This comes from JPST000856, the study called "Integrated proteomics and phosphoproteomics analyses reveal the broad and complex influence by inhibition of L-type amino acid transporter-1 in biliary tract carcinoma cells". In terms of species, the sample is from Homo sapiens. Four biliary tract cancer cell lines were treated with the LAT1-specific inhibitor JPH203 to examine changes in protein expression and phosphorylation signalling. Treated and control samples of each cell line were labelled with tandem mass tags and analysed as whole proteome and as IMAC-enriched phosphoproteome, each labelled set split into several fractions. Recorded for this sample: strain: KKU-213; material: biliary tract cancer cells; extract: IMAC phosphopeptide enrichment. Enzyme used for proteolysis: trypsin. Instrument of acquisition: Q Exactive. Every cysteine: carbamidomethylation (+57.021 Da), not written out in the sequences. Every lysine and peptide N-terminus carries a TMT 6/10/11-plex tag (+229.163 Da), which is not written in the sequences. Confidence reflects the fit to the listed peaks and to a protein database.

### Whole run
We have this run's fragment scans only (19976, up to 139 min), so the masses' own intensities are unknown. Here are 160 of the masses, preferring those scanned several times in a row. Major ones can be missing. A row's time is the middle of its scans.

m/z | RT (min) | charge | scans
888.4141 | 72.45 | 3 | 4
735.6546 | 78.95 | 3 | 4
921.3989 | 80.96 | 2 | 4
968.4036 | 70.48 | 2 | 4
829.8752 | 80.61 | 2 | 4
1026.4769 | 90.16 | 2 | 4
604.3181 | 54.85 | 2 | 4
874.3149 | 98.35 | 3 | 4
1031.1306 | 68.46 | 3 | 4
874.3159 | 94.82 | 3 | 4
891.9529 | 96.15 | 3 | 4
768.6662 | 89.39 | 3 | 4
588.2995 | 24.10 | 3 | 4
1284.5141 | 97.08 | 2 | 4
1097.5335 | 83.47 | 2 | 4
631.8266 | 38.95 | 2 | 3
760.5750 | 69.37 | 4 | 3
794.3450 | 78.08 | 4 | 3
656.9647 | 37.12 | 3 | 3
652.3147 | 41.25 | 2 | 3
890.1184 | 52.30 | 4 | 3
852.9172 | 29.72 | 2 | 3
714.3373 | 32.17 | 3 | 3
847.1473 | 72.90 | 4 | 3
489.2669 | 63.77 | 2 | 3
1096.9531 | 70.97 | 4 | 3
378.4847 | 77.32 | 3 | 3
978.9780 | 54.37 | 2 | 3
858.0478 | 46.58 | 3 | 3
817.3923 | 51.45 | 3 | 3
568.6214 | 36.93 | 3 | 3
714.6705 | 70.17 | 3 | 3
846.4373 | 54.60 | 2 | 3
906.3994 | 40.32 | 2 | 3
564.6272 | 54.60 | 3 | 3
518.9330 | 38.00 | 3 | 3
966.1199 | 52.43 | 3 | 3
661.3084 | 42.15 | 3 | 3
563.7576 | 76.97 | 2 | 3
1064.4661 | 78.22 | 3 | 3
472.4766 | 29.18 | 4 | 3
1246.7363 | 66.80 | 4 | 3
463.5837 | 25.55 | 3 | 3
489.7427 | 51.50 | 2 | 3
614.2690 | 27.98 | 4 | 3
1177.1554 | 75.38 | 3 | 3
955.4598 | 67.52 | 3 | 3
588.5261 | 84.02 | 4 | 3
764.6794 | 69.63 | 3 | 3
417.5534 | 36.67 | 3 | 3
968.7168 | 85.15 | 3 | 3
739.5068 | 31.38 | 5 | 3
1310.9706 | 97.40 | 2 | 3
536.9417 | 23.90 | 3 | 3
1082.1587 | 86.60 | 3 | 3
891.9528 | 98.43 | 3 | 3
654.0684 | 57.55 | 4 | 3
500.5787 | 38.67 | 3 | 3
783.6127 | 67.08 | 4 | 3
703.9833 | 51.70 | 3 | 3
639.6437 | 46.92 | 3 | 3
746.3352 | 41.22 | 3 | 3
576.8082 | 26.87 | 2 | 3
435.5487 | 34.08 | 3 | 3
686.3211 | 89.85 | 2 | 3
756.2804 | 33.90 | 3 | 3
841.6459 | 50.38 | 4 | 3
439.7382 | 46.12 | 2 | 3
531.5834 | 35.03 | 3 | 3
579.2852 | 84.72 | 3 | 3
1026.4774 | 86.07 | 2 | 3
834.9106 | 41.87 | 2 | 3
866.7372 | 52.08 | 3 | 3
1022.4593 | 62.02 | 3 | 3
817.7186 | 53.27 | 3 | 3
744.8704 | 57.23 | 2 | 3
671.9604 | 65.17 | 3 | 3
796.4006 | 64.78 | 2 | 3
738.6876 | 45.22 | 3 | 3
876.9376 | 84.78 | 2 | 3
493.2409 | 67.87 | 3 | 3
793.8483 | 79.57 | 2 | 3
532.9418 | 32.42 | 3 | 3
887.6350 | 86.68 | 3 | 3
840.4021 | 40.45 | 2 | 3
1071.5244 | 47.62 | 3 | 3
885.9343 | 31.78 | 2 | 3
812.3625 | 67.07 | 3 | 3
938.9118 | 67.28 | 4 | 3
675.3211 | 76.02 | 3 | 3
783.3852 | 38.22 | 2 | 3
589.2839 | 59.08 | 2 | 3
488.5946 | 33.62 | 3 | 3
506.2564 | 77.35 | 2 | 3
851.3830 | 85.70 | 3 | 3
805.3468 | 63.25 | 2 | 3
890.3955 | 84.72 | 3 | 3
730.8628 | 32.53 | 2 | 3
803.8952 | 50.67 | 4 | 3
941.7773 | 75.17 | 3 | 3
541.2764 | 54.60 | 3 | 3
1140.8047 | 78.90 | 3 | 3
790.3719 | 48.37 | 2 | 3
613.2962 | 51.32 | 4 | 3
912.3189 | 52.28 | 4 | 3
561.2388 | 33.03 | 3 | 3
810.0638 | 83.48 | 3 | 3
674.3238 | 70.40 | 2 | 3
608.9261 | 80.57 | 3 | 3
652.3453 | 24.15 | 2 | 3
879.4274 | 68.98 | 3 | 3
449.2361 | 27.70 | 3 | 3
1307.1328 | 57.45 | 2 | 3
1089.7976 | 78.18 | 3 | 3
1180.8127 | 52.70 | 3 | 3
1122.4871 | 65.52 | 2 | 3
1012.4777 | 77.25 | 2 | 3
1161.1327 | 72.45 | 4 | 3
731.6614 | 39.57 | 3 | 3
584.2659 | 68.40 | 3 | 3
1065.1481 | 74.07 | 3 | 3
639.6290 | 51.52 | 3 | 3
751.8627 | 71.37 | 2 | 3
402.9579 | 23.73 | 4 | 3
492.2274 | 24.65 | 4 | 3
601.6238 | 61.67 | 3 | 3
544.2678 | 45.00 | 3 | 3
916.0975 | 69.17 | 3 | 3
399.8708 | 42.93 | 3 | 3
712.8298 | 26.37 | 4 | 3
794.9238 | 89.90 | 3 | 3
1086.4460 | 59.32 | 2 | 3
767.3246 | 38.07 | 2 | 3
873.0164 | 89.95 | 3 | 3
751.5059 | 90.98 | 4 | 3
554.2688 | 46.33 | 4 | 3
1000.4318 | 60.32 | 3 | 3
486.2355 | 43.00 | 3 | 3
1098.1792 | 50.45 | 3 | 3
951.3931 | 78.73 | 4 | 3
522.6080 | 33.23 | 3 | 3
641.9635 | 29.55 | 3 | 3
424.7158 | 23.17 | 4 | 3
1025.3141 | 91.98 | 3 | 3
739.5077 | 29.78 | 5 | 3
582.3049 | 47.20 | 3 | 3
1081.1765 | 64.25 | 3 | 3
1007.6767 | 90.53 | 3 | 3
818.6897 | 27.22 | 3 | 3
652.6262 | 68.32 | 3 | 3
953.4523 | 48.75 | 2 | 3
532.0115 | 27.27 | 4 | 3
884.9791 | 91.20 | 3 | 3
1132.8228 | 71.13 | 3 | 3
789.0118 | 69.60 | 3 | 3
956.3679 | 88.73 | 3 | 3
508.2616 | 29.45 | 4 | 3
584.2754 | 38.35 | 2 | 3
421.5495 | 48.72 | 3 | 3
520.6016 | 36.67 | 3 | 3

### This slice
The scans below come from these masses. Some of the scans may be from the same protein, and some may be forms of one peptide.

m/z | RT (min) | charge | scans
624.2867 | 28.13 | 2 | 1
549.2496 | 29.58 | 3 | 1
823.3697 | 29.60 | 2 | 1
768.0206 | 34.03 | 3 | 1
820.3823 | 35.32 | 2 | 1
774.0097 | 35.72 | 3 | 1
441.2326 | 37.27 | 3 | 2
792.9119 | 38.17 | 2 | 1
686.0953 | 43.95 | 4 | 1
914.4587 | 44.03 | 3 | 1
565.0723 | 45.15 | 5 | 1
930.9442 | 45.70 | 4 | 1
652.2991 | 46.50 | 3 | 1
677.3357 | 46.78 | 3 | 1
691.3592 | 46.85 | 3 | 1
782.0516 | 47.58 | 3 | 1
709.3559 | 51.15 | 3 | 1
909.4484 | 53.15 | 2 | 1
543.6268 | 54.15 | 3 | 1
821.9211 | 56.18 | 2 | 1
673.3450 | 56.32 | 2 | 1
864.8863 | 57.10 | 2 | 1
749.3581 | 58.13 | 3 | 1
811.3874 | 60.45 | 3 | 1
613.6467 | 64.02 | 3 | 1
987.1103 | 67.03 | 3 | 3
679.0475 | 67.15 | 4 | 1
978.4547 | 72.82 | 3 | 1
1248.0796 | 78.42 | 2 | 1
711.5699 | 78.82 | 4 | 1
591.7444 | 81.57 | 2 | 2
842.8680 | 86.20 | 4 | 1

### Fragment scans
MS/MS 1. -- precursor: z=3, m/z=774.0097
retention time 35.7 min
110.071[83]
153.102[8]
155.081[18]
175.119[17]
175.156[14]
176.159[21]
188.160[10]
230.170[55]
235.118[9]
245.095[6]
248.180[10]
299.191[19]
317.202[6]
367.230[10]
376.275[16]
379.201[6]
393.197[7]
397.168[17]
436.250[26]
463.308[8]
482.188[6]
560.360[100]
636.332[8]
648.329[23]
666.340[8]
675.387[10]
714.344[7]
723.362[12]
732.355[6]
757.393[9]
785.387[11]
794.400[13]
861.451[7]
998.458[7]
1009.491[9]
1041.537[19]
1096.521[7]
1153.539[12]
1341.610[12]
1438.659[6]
Best match: S[Phospho]PASCHEHPM[Oxidation]ADDPSK, 0.85; alternatively SPAS[Phospho]CHEHPM[Oxidation]ADDPSK, 0.05
Positional isomers that this scan does not fully resolve.
From: Oxysterol-binding protein-related protein 10 (OSBPL10, Q9BXB5)
Annotation for the first candidate: {"Imm-H": 110.071, "tag ion": 230.170, "y1": 376.275, "b1": 397.168, "y2": 463.308, "y3": 560.360, "y4": 675.387, "b5-H3PO4": 714.344, "y6": 861.451, "y8-CH4SO": 1041.537}

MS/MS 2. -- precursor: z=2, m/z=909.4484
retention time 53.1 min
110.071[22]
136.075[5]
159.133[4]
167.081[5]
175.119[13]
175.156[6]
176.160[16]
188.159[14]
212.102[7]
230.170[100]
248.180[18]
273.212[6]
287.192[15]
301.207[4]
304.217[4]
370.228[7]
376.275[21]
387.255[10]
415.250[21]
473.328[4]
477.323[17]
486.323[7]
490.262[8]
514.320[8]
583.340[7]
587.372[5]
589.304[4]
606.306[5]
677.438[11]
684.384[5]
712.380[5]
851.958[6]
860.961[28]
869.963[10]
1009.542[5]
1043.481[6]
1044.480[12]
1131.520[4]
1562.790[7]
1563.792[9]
Best match: GQVS[Phospho]ESEDSITK, 0.80; alternatively GQVSES[Phospho]EDSITK, 0.20
Positional isomers that this scan does not fully resolve.
From: Chromosome-associated kinesin KIF4A (KIF4A, O95239)
Annotation for the first candidate: {"tag ion": 230.170, "b1": 287.192, "y1": 376.275, "a2": 387.255, "b2": 415.250, "y2": 477.323, "a3": 486.323, "b3": 514.320, "b4-H3PO4": 583.340, "y4": 677.438, "b5-H3PO4": 712.380, "b8-H3PO4": 1043.481}

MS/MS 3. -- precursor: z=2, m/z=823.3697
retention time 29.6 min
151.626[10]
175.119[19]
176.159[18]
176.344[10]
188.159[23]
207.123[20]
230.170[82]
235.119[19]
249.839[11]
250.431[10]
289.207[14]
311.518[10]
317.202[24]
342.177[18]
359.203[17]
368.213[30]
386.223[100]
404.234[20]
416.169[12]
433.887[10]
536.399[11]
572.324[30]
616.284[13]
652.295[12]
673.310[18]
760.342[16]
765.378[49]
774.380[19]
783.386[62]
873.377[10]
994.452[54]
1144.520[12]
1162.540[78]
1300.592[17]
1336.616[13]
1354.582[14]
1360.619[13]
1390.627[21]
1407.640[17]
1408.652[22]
Best match: SS[Phospho]PAPHSGPCPSR, 0.99
From: Proline-rich protein 5 (PRR5, P85299)
Annotation: {"y1": 175.119, "internal-PH-CO": 207.123, "tag ion": 230.170, "internal-PH": 235.119, "a1": 289.207, "b1": 317.202, "y3-NH3": 342.177, "y3": 359.203, "b2-H3PO4": 386.223, "y5": 616.284, "b4": 652.295, "y6": 673.310, "y7": 760.342, "prec-H3PO4(2+)": 774.380, "y9": 994.452, "y11-H2O": 1144.520, "y11": 1162.540}

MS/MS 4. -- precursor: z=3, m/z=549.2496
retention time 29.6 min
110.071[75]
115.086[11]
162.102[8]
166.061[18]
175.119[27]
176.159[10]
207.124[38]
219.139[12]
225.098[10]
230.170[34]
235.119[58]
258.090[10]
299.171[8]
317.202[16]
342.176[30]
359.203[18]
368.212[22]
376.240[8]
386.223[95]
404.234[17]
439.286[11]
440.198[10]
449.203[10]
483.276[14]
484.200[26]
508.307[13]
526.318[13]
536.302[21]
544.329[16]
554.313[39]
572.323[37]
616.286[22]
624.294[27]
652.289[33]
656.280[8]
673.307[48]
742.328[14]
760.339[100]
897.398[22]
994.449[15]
Same neutral mass as scan 3, in a different charge state and at about the same time. The peaks in common include scan 3's b1, b4, y1, y3, y5, y6, y7 and y9.
Best match: SS[Phospho]PAPHSGPCPSR, 0.98
From: Proline-rich protein 5 (PRR5, P85299)
Annotation: {"Imm-H": 110.071, "y1": 175.119, "internal-PH-CO": 207.124, "internal-HS": 225.098, "tag ion": 230.170, "internal-PH": 235.119, "internal-PC": 258.090, "b1": 317.202, "y3-NH3": 342.176, "y3": 359.203, "b2-H3PO4": 386.223, "y8-H2O(2+)": 440.198, "y8(2+)": 449.203, "b3-H3PO4": 483.276, "b2": 484.200, "b4-H3PO4": 554.313, "y5": 616.286, "a4": 624.294, "b4": 652.289, "y6-NH3": 656.280, "y6": 673.307, "y7-H2O": 742.328, "y7": 760.339, "y8": 897.398, "y9": 994.449}

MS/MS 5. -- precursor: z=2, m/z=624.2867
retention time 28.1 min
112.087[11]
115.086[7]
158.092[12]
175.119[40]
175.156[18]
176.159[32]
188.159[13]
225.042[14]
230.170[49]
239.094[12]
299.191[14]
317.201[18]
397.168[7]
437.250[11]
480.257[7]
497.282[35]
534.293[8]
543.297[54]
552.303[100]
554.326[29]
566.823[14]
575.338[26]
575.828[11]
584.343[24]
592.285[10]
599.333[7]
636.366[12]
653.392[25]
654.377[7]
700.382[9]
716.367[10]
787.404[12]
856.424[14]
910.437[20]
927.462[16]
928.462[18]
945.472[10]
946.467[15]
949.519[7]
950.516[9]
Best match: S[Phospho]AGTATQM[Oxidation]R, 0.55; alternatively SAGT[Phospho]ATQM[Oxidation]R, 0.20; alternatively SAGTAT[Phospho]QM[Oxidation]R, 0.15
Positional isomers that this scan does not fully resolve.
From: Bcl2-associated agonist of cell death (BAD, Q92934)
Annotation for the first candidate: {"Imm-R-NH3": 112.087, "y1-NH3": 158.092, "y1": 175.119, "tag ion": 230.170, "b1": 397.168, "prec-CH4SO(2+)": 592.285, "b5-H3PO4": 599.333, "b6-H3PO4": 700.382, "y7-CH4SO": 716.367, "y8-CH4SO": 787.404}

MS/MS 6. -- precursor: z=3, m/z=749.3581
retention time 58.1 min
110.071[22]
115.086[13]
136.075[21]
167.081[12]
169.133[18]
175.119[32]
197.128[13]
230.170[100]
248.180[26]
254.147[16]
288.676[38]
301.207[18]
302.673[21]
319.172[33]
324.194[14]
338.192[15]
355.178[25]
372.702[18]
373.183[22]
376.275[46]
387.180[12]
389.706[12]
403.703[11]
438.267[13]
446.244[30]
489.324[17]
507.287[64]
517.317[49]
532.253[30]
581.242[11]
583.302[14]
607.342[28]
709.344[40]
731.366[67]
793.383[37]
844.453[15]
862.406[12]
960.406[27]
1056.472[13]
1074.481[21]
Best match: TDHGS[Phospho]PEQLQIPVTDSGR, 0.99
From: Splicing regulator SDE2 (SDE2, Q6IQ49)
Annotation: {"Imm-H": 110.071, "y1": 175.119, "tag ion": 230.170, "y3": 319.172, "b5-H3PO4(2+)": 355.178, "b6-H3PO4(2+)": 403.703, "b2": 446.244, "b8-H3PO4(2+)": 532.253, "b8(2+)": 581.242, "b3": 583.302, "b5-H3PO4": 709.344, "y7": 731.366, "y8": 844.453}

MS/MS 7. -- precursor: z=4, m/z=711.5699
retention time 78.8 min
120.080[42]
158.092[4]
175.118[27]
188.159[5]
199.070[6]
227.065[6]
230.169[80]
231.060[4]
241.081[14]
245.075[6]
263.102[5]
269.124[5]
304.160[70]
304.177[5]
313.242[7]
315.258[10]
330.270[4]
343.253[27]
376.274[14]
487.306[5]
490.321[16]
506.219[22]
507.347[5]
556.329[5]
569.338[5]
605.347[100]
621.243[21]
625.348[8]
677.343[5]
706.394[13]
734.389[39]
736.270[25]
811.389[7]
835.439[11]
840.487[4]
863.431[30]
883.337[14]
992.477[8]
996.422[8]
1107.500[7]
Best match: LFDEEEDS[Phospho]SEKLFDDSDER, 0.55; alternatively LFDEEEDSS[Phospho]EKLFDDSDER, 0.45
Positional isomers that this scan does not fully resolve.
From: 17S U2 SnRNP complex component HTATSF1 (HTATSF1, O43719)
Annotation for the first candidate: {"Imm-F": 120.080, "y1-NH3": 158.092, "y1": 175.118, "internal-DE-H2O": 227.065, "tag ion": 230.169, "internal-DD": 231.060, "internal-DE": 245.075, "internal-FD": 263.102, "y2": 304.160, "a1": 315.258, "b1": 343.253, "internal-EK": 487.306, "b2": 490.321, "y4": 506.219, "b3": 605.347, "y5": 621.243, "y9(2+)": 677.343, "a4": 706.394, "b4": 734.389, "y6": 736.270, "a5": 835.439, "b5": 863.431, "y7": 883.337, "b6": 992.477, "y8": 996.422, "b7": 1107.500}

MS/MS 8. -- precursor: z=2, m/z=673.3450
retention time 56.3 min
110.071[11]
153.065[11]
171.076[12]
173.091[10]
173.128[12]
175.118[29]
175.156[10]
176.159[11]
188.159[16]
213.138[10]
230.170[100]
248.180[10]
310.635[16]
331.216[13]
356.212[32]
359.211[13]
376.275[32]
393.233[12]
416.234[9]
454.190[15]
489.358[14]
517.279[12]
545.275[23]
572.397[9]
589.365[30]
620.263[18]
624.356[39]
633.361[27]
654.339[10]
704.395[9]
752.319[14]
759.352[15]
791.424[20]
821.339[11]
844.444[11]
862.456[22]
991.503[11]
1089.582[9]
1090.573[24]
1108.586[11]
Best match: EGEMT[Phospho]LK, 0.99
From: Proteasome subunit alpha type-4 (PSMA4, P25789)
Annotation: {"tag ion": 230.170, "a1": 331.216, "b1": 359.211, "y1": 376.275, "b2": 416.234, "y2": 489.358, "a3": 517.279, "b3": 545.275, "y3-H3PO4": 572.397, "prec-H3PO4(2+)": 624.356, "b5-H3PO4": 759.352}

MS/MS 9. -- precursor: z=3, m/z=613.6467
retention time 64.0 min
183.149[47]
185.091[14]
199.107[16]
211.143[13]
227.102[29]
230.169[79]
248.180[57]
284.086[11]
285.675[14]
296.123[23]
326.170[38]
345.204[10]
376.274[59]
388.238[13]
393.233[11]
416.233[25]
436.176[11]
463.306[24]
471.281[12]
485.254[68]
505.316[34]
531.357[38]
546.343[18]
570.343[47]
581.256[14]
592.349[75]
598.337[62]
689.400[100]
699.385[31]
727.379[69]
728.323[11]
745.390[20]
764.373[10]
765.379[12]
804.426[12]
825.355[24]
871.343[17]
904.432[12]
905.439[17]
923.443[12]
Best match: GES[Phospho]IEPLDPSEK, 0.99
From: Receptor tyrosine-protein kinase erbB-3 (ERBB3, P21860)
Annotation: {"internal-PL-CO": 183.149, "internal-PS": 185.091, "internal-EP-CO": 199.107, "internal-PL": 211.143, "internal-EP": 227.102, "tag ion": 230.169, "internal-PLD": 326.170, "y4(2+)": 345.204, "y1": 376.274, "a2": 388.238, "b2": 416.233, "b3-H3PO4": 485.254, "y2": 505.316, "y3": 592.349, "b4-H3PO4": 598.337, "y4": 689.400, "b5-H3PO4": 727.379, "y5": 804.426, "b5": 825.355}

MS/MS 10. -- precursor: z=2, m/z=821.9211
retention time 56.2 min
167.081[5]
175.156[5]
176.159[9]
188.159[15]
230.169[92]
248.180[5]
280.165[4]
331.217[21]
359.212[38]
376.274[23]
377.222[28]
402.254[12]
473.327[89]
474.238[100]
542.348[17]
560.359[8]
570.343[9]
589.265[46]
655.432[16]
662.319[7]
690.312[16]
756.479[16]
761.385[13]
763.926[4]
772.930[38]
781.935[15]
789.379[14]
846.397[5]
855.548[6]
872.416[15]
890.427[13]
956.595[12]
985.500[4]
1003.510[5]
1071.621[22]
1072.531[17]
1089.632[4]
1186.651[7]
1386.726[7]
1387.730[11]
Best match: no confident match

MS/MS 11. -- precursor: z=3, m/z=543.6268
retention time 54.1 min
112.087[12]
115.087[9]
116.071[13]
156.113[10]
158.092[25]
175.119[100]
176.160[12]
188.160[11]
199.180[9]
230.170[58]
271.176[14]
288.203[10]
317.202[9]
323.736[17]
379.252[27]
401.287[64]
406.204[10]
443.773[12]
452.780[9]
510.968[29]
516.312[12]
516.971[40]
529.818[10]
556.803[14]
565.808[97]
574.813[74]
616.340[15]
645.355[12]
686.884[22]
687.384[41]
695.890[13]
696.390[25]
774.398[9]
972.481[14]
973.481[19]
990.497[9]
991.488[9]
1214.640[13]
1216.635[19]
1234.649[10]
Best match: SKT[Phospho]EEDILR, 0.95
From: AP-1 complex-associated regulatory protein (AP1AR, Q63HQ0)
Annotation: {"Imm-R-NH3": 112.087, "y1-NH3": 158.092, "y1": 175.119, "tag ion": 230.170, "y2-NH3": 271.176, "y2": 288.203, "b1": 317.202, "b3-H3PO4(2+)": 379.252, "y3": 401.287, "b4-H3PO4(2+)": 443.773, "prec-H3PO4(3+)": 510.968, "y4": 516.312, "b6-H3PO4(2+)": 565.808, "y5": 645.355, "y6": 774.398}

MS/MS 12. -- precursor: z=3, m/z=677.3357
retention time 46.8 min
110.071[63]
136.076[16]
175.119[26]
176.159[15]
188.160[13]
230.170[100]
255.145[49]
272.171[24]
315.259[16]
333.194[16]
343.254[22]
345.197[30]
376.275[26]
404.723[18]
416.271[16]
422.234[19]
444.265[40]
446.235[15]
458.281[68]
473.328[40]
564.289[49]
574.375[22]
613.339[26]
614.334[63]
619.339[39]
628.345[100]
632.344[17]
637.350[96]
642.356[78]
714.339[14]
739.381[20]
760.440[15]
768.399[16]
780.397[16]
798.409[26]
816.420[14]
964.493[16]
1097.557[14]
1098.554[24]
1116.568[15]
Best match: DVPES[Phospho]PQHAADTPK, 0.99
From: Probable splicing factor YJU2B (YJU2B, P13994)
Annotation: {"Imm-H": 110.071, "tag ion": 230.170, "b1": 345.197, "y1": 376.275, "a2": 416.271, "b2": 444.265, "y2": 473.328, "y3": 574.375, "b5-H3PO4": 739.381, "y5": 760.440, "b7-H3PO4": 964.493}

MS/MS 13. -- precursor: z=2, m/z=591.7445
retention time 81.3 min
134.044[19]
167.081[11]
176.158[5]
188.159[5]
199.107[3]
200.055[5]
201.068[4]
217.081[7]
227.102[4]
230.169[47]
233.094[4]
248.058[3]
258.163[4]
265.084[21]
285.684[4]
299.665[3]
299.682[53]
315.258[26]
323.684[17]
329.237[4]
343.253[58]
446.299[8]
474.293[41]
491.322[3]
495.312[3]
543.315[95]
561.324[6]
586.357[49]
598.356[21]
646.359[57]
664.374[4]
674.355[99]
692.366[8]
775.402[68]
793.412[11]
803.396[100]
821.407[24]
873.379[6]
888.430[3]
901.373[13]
Best match: not identified

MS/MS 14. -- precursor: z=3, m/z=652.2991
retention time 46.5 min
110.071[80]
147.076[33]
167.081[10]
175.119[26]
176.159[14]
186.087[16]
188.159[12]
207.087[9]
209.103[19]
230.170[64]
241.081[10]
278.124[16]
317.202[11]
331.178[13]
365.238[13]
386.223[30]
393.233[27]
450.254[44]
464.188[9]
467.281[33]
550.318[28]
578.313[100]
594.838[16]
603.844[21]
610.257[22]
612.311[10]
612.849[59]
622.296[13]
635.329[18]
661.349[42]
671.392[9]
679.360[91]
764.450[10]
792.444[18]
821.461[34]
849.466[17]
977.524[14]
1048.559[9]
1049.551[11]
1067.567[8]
Best match: YGQTLGQAQAHS[Phospho]QEQ, 0.99
From: Far upstream element-binding protein 3 (FUBP3, Q96I24)
Annotation: {"Imm-H": 110.071, "y1": 147.076, "internal-GQ": 186.087, "internal-AH": 209.103, "tag ion": 230.170, "a1": 365.238, "b1": 393.233, "b2": 450.254, "a3": 550.318, "b3": 578.313, "y5-H3PO4": 610.257, "b4-H2O": 661.349, "b4": 679.360, "a5": 764.450, "b5": 792.444, "b6": 849.466, "b7": 977.524, "b8": 1048.559}

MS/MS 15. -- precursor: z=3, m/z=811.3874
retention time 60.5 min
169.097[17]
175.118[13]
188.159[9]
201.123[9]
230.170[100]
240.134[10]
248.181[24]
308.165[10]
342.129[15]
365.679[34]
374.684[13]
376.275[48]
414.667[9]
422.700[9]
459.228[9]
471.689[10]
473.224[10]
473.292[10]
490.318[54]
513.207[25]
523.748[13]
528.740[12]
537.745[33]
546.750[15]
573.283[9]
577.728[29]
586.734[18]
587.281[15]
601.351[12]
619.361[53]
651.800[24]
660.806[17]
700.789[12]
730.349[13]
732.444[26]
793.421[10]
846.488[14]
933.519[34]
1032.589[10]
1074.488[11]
Best match: RCS[Phospho]DNTEVEVSNLENK, 0.99
From: Anillin (ANLN, Q9NQW6)
Annotation: {"tag ion": 230.170, "b3-H3PO4(2+)": 308.165, "b4-H3PO4(2+)": 365.679, "y1": 376.275, "b4(2+)": 414.667, "b5-H3PO4(2+)": 422.700, "b5(2+)": 471.689, "b6-H3PO4(2+)": 473.224, "y2-NH3": 473.292, "y2": 490.318, "b6-H2O(2+)": 513.207, "b7-H3PO4(2+)": 537.745, "b7-H2O(2+)": 577.728, "b7(2+)": 586.734, "b8-H3PO4(2+)": 587.281, "y3-H2O": 601.351, "y3": 619.361, "b9-H3PO4(2+)": 651.800, "b9(2+)": 700.789, "b4-H3PO4": 730.349, "y4": 732.444, "y5": 846.488, "y6": 933.519, "y7": 1032.589, "b7-H3PO4": 1074.488}

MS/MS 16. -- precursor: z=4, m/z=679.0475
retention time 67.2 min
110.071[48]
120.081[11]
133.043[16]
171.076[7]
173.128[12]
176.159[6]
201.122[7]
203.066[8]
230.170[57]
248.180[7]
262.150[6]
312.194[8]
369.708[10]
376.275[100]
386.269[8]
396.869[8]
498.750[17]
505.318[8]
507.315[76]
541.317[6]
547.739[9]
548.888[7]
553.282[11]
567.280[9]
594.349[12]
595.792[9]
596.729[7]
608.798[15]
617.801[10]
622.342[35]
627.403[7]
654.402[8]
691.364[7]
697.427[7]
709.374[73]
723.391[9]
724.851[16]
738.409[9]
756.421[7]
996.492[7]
Best match: RVS[Phospho]S[Phospho]DEEHTVDSCISDMK, 0.60; alternatively RVSS[Phospho]DEEHT[Phospho]VDSCISDMK, 0.10; alternatively RVS[Phospho]SDEEHT[Phospho]VDSCISDMK, 0.05; alternatively RVSSDEEHT[Phospho]VDS[Phospho]CISDMK, 0.05
Positional isomers that this scan does not fully resolve.
From: Ubiquitin carboxyl-terminal hydrolase 34 (USP34, Q70CQ2), if the peptide is right
Annotation for the first candidate: {"Imm-H": 110.071, "Imm-C(cam)": 133.043, "internal-TV-CO": 173.128, "internal-TV": 201.122, "internal-DS": 203.066, "tag ion": 230.170, "y1": 376.275, "b1": 386.269, "y2": 507.315, "b7-H3PO4(2+)": 547.739, "b11(3+)": 548.888, "b7(2+)": 596.729, "y3": 622.342, "y4-H2O": 691.364, "y4": 709.374}

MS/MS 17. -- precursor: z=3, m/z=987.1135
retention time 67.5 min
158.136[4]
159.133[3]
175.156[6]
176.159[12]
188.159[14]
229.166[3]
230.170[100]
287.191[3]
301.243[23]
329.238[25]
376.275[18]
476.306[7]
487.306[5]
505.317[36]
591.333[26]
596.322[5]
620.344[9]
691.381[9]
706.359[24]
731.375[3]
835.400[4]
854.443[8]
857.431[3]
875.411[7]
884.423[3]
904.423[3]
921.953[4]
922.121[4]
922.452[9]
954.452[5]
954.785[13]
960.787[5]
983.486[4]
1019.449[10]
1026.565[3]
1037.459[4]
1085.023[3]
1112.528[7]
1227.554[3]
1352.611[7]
Best match: VFDDES[Phospho]DEKEDEEYADEK, 0.99
From: 17S U2 SnRNP complex component HTATSF1 (HTATSF1, O43719)
Annotation: {"tag ion": 230.170, "a1": 301.243, "b1": 329.238, "y1": 376.275, "b2": 476.306, "y2-H2O": 487.306, "y2": 505.317, "b3": 591.333, "y3": 620.344, "y4": 691.381, "b4": 706.359, "internal-DEKE": 731.375, "b5": 835.400, "y5": 854.443, "y10(2+)": 857.431, "b11-H3PO4(2+)": 875.411, "b6-H3PO4": 904.423, "y11(2+)": 921.953, "y11(2+) M+1": 922.452, "prec-H3PO4(3+)": 954.452, "prec-H3PO4(3+) M+1": 954.785, "y6": 983.486, "b7-H3PO4": 1019.449, "y7": 1112.528, "y8": 1227.554}

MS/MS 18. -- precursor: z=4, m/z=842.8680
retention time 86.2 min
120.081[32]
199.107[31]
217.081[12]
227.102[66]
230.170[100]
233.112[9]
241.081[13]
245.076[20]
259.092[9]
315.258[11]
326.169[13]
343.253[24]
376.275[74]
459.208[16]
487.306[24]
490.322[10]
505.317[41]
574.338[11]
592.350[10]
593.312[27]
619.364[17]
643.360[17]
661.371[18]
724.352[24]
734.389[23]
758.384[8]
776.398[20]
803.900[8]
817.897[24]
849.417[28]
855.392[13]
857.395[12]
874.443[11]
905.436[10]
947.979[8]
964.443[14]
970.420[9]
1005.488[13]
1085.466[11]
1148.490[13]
Best match: LFEDDDS[Phospho]NEKLFDEEEDS[Phospho]SEK at M+1, 0.70; alternatively LFEDDDS[Phospho]NEKLFDEEEDSS[Phospho]EK at M+1, 0.30
Positional isomers that this scan does not fully resolve.
From: 17S U2 SnRNP complex component HTATSF1 (HTATSF1, O43719)
Annotation for the first candidate: {"Imm-F": 120.081, "internal-SE": 217.081, "tag ion": 230.170, "internal-EE-H2O": 241.081, "internal-ED": 245.076, "internal-EE": 259.092, "a1": 315.258, "b1": 343.253, "y1": 376.275, "y2-H2O": 487.306, "b2": 490.322, "y2": 505.317, "y3-H2O": 574.338, "y3": 592.350, "b3": 619.364, "y4-H3PO4": 661.371, "b4": 734.389, "y5-H3PO4": 776.398, "b5": 849.417, "b10-H2O(2+)": 857.395, "y6-H3PO4": 905.436, "b6": 964.443}

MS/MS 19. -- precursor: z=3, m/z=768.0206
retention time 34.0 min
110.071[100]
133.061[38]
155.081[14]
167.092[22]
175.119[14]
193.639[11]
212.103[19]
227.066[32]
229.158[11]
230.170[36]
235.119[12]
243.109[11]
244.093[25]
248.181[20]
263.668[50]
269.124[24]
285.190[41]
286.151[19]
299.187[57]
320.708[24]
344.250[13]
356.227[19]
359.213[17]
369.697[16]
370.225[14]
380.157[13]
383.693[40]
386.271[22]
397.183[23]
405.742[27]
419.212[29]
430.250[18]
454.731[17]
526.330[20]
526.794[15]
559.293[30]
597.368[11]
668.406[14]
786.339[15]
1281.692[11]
Best match: RAS[Phospho]AAAAAGGGATGHPGGGQGAEN, 0.90
From: Sperm-associated antigen 1 (SPAG1, Q07617)
Annotation: {"Imm-H": 110.071, "y1": 133.061, "internal-PG": 155.081, "b1(2+)": 193.639, "internal-PGG": 212.103, "b2(2+)": 229.158, "tag ion": 230.170, "internal-HP": 235.119, "internal-GGQ": 243.109, "y2-H2O": 244.093, "b3-H3PO4(2+)": 263.668, "internal-PGGG": 269.124, "b4-H3PO4(2+)": 299.187, "b6-H3PO4(2+)": 370.225, "b5(2+)": 383.693, "b1": 386.271, "internal-PGGGQ": 397.183, "b7-H3PO4(2+)": 405.742, "b6(2+)": 419.212, "b7(2+)": 454.731, "b3-H3PO4": 526.330, "b11-H3PO4(2+)": 526.794, "b4-H3PO4": 597.368, "b5-H3PO4": 668.406, "y9": 786.339, "b14-H3PO4": 1281.692}

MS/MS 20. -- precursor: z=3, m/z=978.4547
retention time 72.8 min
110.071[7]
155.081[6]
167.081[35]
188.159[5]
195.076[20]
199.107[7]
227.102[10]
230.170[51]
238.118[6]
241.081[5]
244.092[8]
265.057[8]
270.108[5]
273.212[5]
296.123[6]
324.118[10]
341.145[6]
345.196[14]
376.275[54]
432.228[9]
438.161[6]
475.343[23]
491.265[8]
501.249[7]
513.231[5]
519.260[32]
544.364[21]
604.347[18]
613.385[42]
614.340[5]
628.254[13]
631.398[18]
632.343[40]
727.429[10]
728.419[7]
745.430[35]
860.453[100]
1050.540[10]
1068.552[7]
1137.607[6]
Best match: DSSIIDPGTEQDLPS[Phospho]PENSS[Phospho]VK, 0.55; alternatively DSSIIDPGT[Phospho]EQDLPSPENSS[Phospho]VK, 0.30
Positional isomers that this scan does not fully resolve.
From: Ubiquitin carboxyl-terminal hydrolase 34 (USP34, Q70CQ2)
Annotation for the first candidate: {"internal-PG": 155.081, "internal-PE-CO": 199.107, "internal-PE": 227.102, "tag ion": 230.170, "internal-QD": 244.092, "internal-PS[Phospho]": 265.057, "internal-DPG": 270.108, "internal-PEN": 341.145, "b1": 345.196, "y1": 376.275, "b2": 432.228, "y2": 475.343, "a3": 491.265, "b3-H2O": 501.249, "internal-PGTEQ": 513.231, "b3": 519.260, "y3-H3PO4": 544.364, "a4": 604.347, "internal-PGTEQD": 628.254, "y4-H3PO4": 631.398, "b4": 632.343, "b5": 745.430, "b6": 860.453}

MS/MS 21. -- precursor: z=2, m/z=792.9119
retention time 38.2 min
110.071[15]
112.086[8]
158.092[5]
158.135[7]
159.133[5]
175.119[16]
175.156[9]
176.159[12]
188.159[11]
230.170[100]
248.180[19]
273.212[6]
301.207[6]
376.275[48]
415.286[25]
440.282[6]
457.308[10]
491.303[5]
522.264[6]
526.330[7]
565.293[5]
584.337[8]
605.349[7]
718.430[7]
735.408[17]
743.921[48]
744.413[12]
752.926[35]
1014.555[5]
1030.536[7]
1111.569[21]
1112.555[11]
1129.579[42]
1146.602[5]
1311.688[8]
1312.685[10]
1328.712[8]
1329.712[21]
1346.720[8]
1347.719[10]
Best match: ARS[Phospho]NENLDK, 0.99
From: UAP56-interacting factor (FYTTD1, Q96QD9)
Annotation: {"Imm-R-NH3": 112.086, "tag ion": 230.170, "a1": 273.212, "b1": 301.207, "y1": 376.275, "b2-NH3": 440.282, "b2": 457.308, "y2": 491.303, "b3-H3PO4": 526.330, "y4": 718.430, "prec-H3PO4(2+)": 743.921, "y7-H3PO4": 1030.536, "b8-H3PO4": 1111.569}

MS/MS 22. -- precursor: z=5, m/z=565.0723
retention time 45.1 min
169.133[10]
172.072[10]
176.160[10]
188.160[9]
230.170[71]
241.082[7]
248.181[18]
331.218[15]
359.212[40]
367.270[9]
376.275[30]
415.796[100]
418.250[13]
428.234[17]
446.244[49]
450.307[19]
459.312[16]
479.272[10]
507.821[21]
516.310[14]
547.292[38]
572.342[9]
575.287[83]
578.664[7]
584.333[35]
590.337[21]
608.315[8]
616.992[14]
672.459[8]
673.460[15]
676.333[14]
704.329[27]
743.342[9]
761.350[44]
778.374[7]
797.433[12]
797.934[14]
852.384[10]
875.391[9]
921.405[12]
Best match: ESEEGNPVRGS[Phospho]EEDS[Phospho]PKK, 0.99
From: 17S U2 SnRNP complex component HTATSF1 (HTATSF1, O43719)
Annotation: {"internal-GN": 172.072, "tag ion": 230.170, "a1": 331.218, "b1": 359.212, "y2(2+)": 367.270, "y1": 376.275, "y3(2+)": 415.796, "a2": 418.250, "b2-H2O": 428.234, "b2": 446.244, "y4-H3PO4(2+)": 450.307, "y5-H3PO4(2+)": 507.821, "a3": 547.292, "y6-H3PO4(2+)": 572.342, "b3": 575.287, "a4": 676.333, "b4": 704.329, "b5-H2O": 743.342, "b5": 761.350, "b6": 875.391}

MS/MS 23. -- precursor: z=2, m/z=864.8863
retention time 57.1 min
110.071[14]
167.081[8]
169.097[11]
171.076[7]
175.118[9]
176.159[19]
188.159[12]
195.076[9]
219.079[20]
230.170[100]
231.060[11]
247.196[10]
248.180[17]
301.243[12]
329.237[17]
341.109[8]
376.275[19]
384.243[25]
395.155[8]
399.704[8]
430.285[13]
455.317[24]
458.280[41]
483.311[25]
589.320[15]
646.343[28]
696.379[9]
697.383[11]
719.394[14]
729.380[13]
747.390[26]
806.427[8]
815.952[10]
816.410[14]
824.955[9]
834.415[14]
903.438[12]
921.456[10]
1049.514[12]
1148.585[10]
Best match: VEMGTSSQNDVDMS, 0.99
From: Translocon-associated protein subunit alpha (SSR1, P43307)
Annotation: {"y2-H2O": 219.079, "tag ion": 230.170, "a1": 301.243, "b1": 329.237, "a2": 430.285, "b2": 458.280, "b3": 589.320, "b4": 646.343, "a5": 719.394, "b5-H2O": 729.380, "b5": 747.390, "a6": 806.427, "b6-H2O": 816.410, "b6": 834.415, "b7-H2O": 903.438, "b7": 921.456, "b8": 1049.514}

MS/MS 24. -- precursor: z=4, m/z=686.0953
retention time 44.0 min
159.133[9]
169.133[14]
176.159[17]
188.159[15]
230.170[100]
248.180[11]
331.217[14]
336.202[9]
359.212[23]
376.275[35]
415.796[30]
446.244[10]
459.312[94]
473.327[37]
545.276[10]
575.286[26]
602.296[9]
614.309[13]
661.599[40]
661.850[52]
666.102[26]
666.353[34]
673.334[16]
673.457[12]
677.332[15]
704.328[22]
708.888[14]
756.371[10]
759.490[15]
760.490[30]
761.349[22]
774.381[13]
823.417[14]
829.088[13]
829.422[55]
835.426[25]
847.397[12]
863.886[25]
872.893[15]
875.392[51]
Against scan 22, this peptide measures about 79.97 Da lighter. The peaks in common include that scan's b1, b2, b3, b4, b5, b6, y1 and y3(2+).
Best match: ESEEGNPVRGS[Phospho]EEDSPKK, 0.95
From: 17S U2 SnRNP complex component HTATSF1 (HTATSF1, O43719)
Annotation: {"tag ion": 230.170, "a1": 331.217, "b1": 359.212, "y1": 376.275, "y3(2+)": 415.796, "b2": 446.244, "y4(2+)": 459.312, "b3": 575.286, "b9(2+)": 614.309, "prec-H3PO4(4+)": 661.599, "prec-H3PO4(4+) M+1": 661.850, "b11-H3PO4(2+)": 677.332, "b4": 704.328, "y9-H3PO4(2+)": 708.888, "b5": 761.349, "a6": 847.397, "b14-H3PO4(2+)": 863.886, "b6": 875.392}

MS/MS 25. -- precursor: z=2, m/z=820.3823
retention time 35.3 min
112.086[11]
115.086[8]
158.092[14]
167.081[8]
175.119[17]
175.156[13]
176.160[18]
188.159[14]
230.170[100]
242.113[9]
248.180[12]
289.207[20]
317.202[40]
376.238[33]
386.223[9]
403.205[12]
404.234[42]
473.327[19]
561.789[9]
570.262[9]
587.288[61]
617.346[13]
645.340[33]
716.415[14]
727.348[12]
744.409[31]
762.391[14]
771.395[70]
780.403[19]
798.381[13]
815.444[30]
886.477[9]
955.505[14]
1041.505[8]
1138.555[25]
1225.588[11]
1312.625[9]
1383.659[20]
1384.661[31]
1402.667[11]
Best match: SSPGSVAAS[Phospho]PSGGGGR, 0.99
From: Oxysterol-binding protein-related protein 10 (OSBPL10, Q9BXB5)
Annotation: {"Imm-R-NH3": 112.086, "y1-NH3": 158.092, "y1": 175.119, "tag ion": 230.170, "internal-SPG": 242.113, "a1": 289.207, "b1": 317.202, "a2": 376.238, "b2-H2O": 386.223, "y5": 403.205, "b2": 404.234, "y7-NH3": 570.262, "y7": 587.288, "a5": 617.346, "b5": 645.340, "a6": 716.415, "y9-H3PO4": 727.348, "b6": 744.409, "prec-H3PO4(2+)": 771.395, "y10-H3PO4": 798.381, "b7": 815.444, "b8": 886.477, "b9-H3PO4": 955.505, "y13-H3PO4": 1041.505, "y14-H3PO4": 1138.555, "y15-H3PO4": 1225.588}

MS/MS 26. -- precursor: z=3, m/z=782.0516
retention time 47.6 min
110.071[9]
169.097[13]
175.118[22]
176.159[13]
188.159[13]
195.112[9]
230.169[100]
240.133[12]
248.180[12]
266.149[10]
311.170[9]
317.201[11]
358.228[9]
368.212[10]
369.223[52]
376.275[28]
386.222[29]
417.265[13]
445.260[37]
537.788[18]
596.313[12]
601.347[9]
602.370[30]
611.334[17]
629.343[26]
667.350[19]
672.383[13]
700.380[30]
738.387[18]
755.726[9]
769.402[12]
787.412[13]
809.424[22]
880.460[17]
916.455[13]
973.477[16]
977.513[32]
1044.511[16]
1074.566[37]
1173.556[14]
Best match: SS[Phospho]PEKEAEEGCPEK, 0.55
From: 17S U2 SnRNP complex component HTATSF1 (HTATSF1, O43719), if the peptide is right
Annotation: {"tag ion": 230.169, "b1": 317.201, "y1": 376.275, "b2-H3PO4": 386.222, "y3": 602.370, "y10-NH3(2+)": 809.424}

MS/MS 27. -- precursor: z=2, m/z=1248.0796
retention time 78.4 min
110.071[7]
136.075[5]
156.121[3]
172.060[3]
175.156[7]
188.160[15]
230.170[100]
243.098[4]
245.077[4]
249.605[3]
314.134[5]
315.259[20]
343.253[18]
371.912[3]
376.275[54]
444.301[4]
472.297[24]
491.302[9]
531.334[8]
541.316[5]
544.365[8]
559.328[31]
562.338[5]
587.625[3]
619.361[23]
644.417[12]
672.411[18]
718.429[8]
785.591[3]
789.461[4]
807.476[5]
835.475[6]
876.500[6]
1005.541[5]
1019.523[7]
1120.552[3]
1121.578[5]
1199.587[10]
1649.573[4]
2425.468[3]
Best match: LESLYS[Phospho]DEEDESAVGADK, 0.99
From: Solute carrier family 12 member 4 (SLC12A4, Q9UP95)
Annotation: {"Imm-Y": 136.075, "tag ion": 230.170, "internal-DE": 245.077, "a1": 315.259, "b1": 343.253, "y1": 376.275, "a2": 444.301, "b2": 472.297, "y2": 491.302, "a3": 531.334, "b3-H2O": 541.316, "b3": 559.328, "y3": 562.338, "y4": 619.361, "a4": 644.417, "b4": 672.411, "y5": 718.429, "y6": 789.461, "a5": 807.476, "b5": 835.475, "y7": 876.500, "y8": 1005.541, "b7-H3PO4": 1019.523}

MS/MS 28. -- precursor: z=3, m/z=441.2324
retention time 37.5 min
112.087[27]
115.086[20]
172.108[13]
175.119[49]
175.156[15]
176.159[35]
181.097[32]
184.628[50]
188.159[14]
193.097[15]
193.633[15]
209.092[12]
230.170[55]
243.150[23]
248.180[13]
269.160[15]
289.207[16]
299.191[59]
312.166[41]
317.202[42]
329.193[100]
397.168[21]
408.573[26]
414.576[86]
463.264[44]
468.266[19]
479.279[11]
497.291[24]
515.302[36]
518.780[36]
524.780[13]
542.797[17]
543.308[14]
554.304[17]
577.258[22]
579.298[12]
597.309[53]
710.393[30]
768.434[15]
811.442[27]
Best match: S[Phospho]PTLERPGR, 0.99
From: Nicotinamide/nicotinic acid mononucleotide adenylyltransferase 1 (NMNAT1, Q9HAN9)
Annotation: {"Imm-R-NH3": 112.087, "y1": 175.119, "tag ion": 230.170, "y4(2+)": 243.150, "y3-NH3": 312.166, "y3": 329.193, "b1": 397.168, "prec-H3PO4(3+)": 408.573, "y8(2+)": 463.264, "y4-NH3": 468.266, "b3-H3PO4": 497.291, "b3-H2O": 577.258, "y5-NH3": 597.309, "y6-NH3": 710.393, "y7-NH3": 811.442}

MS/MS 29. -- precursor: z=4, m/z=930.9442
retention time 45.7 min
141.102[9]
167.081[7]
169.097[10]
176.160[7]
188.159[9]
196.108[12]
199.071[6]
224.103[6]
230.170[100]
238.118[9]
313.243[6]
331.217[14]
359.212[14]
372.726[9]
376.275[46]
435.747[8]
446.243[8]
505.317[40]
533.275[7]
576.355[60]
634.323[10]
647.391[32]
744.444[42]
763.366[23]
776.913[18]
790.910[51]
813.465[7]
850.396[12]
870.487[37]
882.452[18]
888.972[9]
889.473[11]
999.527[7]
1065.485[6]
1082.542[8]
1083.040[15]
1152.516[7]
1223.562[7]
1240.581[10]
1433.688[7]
Best match: ESSTESSQSAKPVSGQDTSGNTEGS[Phospho]PAAEK, 0.99
From: Chloride channel CLIC-like protein 1 (CLCC1, Q96S66)
Annotation: {"internal-PA-CO": 141.102, "internal-PA": 169.097, "tag ion": 230.170, "a1": 331.217, "b1": 359.212, "y5(2+)": 372.726, "y1": 376.275, "y7-H3PO4(2+)": 435.747, "b2": 446.243, "y2": 505.317, "b3": 533.275, "y3": 576.355, "b4": 634.323, "y4": 647.391, "y5": 744.444, "b5": 763.366, "b11(2+)": 790.910, "y6-H3PO4": 813.465, "b6": 850.396, "y7-H3PO4": 870.487, "b13(2+)": 888.972, "b13(2+) M+1": 889.473, "y8-H3PO4": 999.527, "b8": 1065.485, "b17(2+)": 1082.542, "b17(2+) M+1": 1083.040, "b9": 1152.516, "b10": 1223.562}

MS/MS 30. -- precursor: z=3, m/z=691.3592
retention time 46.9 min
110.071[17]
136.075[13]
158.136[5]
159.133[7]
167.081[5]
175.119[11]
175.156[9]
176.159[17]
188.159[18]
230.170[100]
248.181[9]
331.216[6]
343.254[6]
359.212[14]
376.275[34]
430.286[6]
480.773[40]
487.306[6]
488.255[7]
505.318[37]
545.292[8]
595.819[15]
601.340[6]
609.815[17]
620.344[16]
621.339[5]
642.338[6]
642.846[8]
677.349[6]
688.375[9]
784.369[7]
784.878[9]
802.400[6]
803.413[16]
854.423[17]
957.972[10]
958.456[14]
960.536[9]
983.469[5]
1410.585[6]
Relative to scan 17, this peptide measures about 887.26 Da lighter. Recurring here: that scan's y1, y2 and y3.
Best match: EKEDEEYADEK, 0.98
From: 17S U2 SnRNP complex component HTATSF1 (HTATSF1, O43719)
Annotation: {"Imm-Y": 136.075, "tag ion": 230.170, "a1": 331.216, "b1": 359.212, "y1": 376.275, "b4(2+)": 480.773, "y2-H2O": 487.306, "y2": 505.318, "b5(2+)": 545.292, "b6(2+)": 609.815, "y3": 620.344, "b4": 960.536}

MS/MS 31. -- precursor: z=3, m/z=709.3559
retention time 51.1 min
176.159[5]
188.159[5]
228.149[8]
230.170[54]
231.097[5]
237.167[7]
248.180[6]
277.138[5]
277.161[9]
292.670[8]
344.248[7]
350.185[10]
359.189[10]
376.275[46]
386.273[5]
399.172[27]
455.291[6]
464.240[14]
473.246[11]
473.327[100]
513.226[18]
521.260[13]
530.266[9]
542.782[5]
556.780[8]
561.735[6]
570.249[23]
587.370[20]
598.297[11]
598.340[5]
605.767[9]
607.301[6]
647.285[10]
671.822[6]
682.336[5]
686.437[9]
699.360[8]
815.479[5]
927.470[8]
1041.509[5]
Best match: RS[Phospho]EDLDNATEVNPK, 0.99
From: Sciellin (SCEL, O95171)
Annotation: {"b2-H3PO4(2+)": 228.149, "tag ion": 230.170, "internal-TE": 231.097, "y2(2+)": 237.167, "b2(2+)": 277.138, "b3-H3PO4(2+)": 292.670, "b4-H3PO4(2+)": 350.185, "y1": 376.275, "b1": 386.273, "b4(2+)": 399.172, "b2-H3PO4": 455.291, "b6-H3PO4(2+)": 464.240, "y2": 473.327, "b6(2+)": 513.226, "b7-H3PO4(2+)": 521.260, "b8-H3PO4(2+)": 556.780, "b7-NH3(2+)": 561.735, "b7(2+)": 570.249, "y3": 587.370, "b8(2+)": 605.767, "b9-H3PO4(2+)": 607.301, "b9-H2O(2+)": 647.285, "b10-H3PO4(2+)": 671.822, "y4": 686.437, "b4-H3PO4": 699.360, "y5": 815.479, "b6-H3PO4": 927.470, "b7-H3PO4": 1041.509}

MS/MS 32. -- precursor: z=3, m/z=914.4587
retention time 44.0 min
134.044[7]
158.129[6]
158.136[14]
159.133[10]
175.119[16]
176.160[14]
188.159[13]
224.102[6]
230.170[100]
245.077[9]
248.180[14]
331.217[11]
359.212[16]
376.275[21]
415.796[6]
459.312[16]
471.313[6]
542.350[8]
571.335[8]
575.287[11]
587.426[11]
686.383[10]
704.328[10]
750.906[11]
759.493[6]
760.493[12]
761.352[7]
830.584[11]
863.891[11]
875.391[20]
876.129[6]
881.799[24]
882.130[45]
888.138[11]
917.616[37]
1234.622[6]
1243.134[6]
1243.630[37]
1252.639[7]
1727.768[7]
The same neutral mass as scan 24, in a different charge state and at about the same time. Shared peaks include scan 24's b1, b3, b4, b5, b6, y1, y3(2+) and y4(2+).
Best match: ESEEGNPVRGS[Phospho]EEDSPKK, 0.90
From: 17S U2 SnRNP complex component HTATSF1 (HTATSF1, O43719)
Annotation: {"tag ion": 230.170, "a1": 331.217, "b1": 359.212, "y1": 376.275, "y3(2+)": 415.796, "y4(2+)": 459.312, "internal-SPK": 542.350, "b3": 575.287, "b4": 704.328, "b5": 761.352, "y3": 830.584, "b14-H3PO4(2+)": 863.891, "b6": 875.391, "prec-H3PO4(3+)": 881.799, "prec-H3PO4(3+) M+1": 882.130, "y4": 917.616}

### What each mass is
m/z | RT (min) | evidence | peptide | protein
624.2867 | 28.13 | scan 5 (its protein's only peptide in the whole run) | S[Phospho]AGTATQM[Oxidation]R (site uncertain) | BAD (rests on one peptide)
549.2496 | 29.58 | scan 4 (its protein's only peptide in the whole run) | SS[Phospho]PAPHSGPCPSR | PRR5 (rests on one peptide)
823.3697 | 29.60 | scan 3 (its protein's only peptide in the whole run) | SS[Phospho]PAPHSGPCPSR | PRR5 (rests on one peptide)
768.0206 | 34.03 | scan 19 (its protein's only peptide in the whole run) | RAS[Phospho]AAAAAGGGATGHPGGGQGAEN | SPAG1 (rests on one peptide)
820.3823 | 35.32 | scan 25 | SSPGSVAAS[Phospho]PSGGGGR | OSBPL10
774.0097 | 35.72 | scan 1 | S[Phospho]PASCHEHPM[Oxidation]ADDPSK (site uncertain) | OSBPL10
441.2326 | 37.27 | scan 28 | S[Phospho]PTLERPGR | NMNAT1
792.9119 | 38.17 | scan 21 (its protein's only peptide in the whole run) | ARS[Phospho]NENLDK | FYTTD1 (rests on one peptide)
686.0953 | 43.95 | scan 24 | ESEEGNPVRGS[Phospho]EEDSPKK | HTATSF1
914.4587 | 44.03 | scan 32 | ESEEGNPVRGS[Phospho]EEDSPKK | HTATSF1
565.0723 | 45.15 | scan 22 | ESEEGNPVRGS[Phospho]EEDS[Phospho]PKK | HTATSF1
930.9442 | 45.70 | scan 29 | ESSTESSQSAKPVSGQDTSGNTEGS[Phospho]PAAEK | CLCC1
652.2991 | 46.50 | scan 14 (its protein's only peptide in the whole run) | YGQTLGQAQAHS[Phospho]QEQ | FUBP3 (rests on one peptide)
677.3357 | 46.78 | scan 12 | DVPES[Phospho]PQHAADTPK | YJU2B
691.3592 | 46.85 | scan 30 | EKEDEEYADEK | HTATSF1
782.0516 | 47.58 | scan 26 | SS[Phospho]PEKEAEEGCPEK (uncertain) | HTATSF1, if the peptide is right
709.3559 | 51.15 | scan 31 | RS[Phospho]EDLDNATEVNPK | SCEL
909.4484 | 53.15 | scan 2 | GQVS[Phospho]ESEDSITK (site uncertain) | KIF4A
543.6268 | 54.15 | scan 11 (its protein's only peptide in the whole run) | SKT[Phospho]EEDILR | AP1AR (rests on one peptide)
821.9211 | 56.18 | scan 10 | unlabelled | -
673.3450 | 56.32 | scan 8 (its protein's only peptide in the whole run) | EGEMT[Phospho]LK | PSMA4 (rests on one peptide)
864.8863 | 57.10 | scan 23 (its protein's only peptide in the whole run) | VEMGTSSQNDVDMS | SSR1 (rests on one peptide)
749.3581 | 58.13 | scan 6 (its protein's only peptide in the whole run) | TDHGS[Phospho]PEQLQIPVTDSGR | SDE2 (rests on one peptide)
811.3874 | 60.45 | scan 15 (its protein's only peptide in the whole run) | RCS[Phospho]DNTEVEVSNLENK | ANLN (rests on one peptide)
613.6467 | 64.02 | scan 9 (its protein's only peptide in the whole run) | GES[Phospho]IEPLDPSEK | ERBB3 (rests on one peptide)
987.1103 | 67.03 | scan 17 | VFDDES[Phospho]DEKEDEEYADEK | HTATSF1
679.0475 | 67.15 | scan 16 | RVS[Phospho]S[Phospho]DEEHTVDSCISDMK (uncertain) | USP34, if the peptide is right
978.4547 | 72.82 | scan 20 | DSSIIDPGTEQDLPS[Phospho]PENSS[Phospho]VK (site uncertain) | USP34
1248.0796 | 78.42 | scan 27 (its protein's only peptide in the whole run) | LESLYS[Phospho]DEEDESAVGADK | SLC12A4 (rests on one peptide)
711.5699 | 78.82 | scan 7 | LFDEEEDS[Phospho]SEKLFDDSDER (site uncertain) | HTATSF1
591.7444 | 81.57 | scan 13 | unlabelled | -
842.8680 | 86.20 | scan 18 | LFEDDDS[Phospho]NEKLFDEEEDS[Phospho]SEK at M+1 (site uncertain) | HTATSF1

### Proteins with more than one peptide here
- Scans 1 and 25: 2 peptides of Oxysterol-binding protein-related protein 10 (OSBPL10, Q9BXB5). These scans cover residues 56-71 and 507-522 of its 764 residues.
- Scans 7, 17, 18, 22, 24, 30 and 32: 5 peptides of 17S U2 SnRNP complex component HTATSF1 (HTATSF1, O43719). These scans cover residues 484-501, 637-654 and 696-724 of its 755 residues. Scan 26 may belong here too.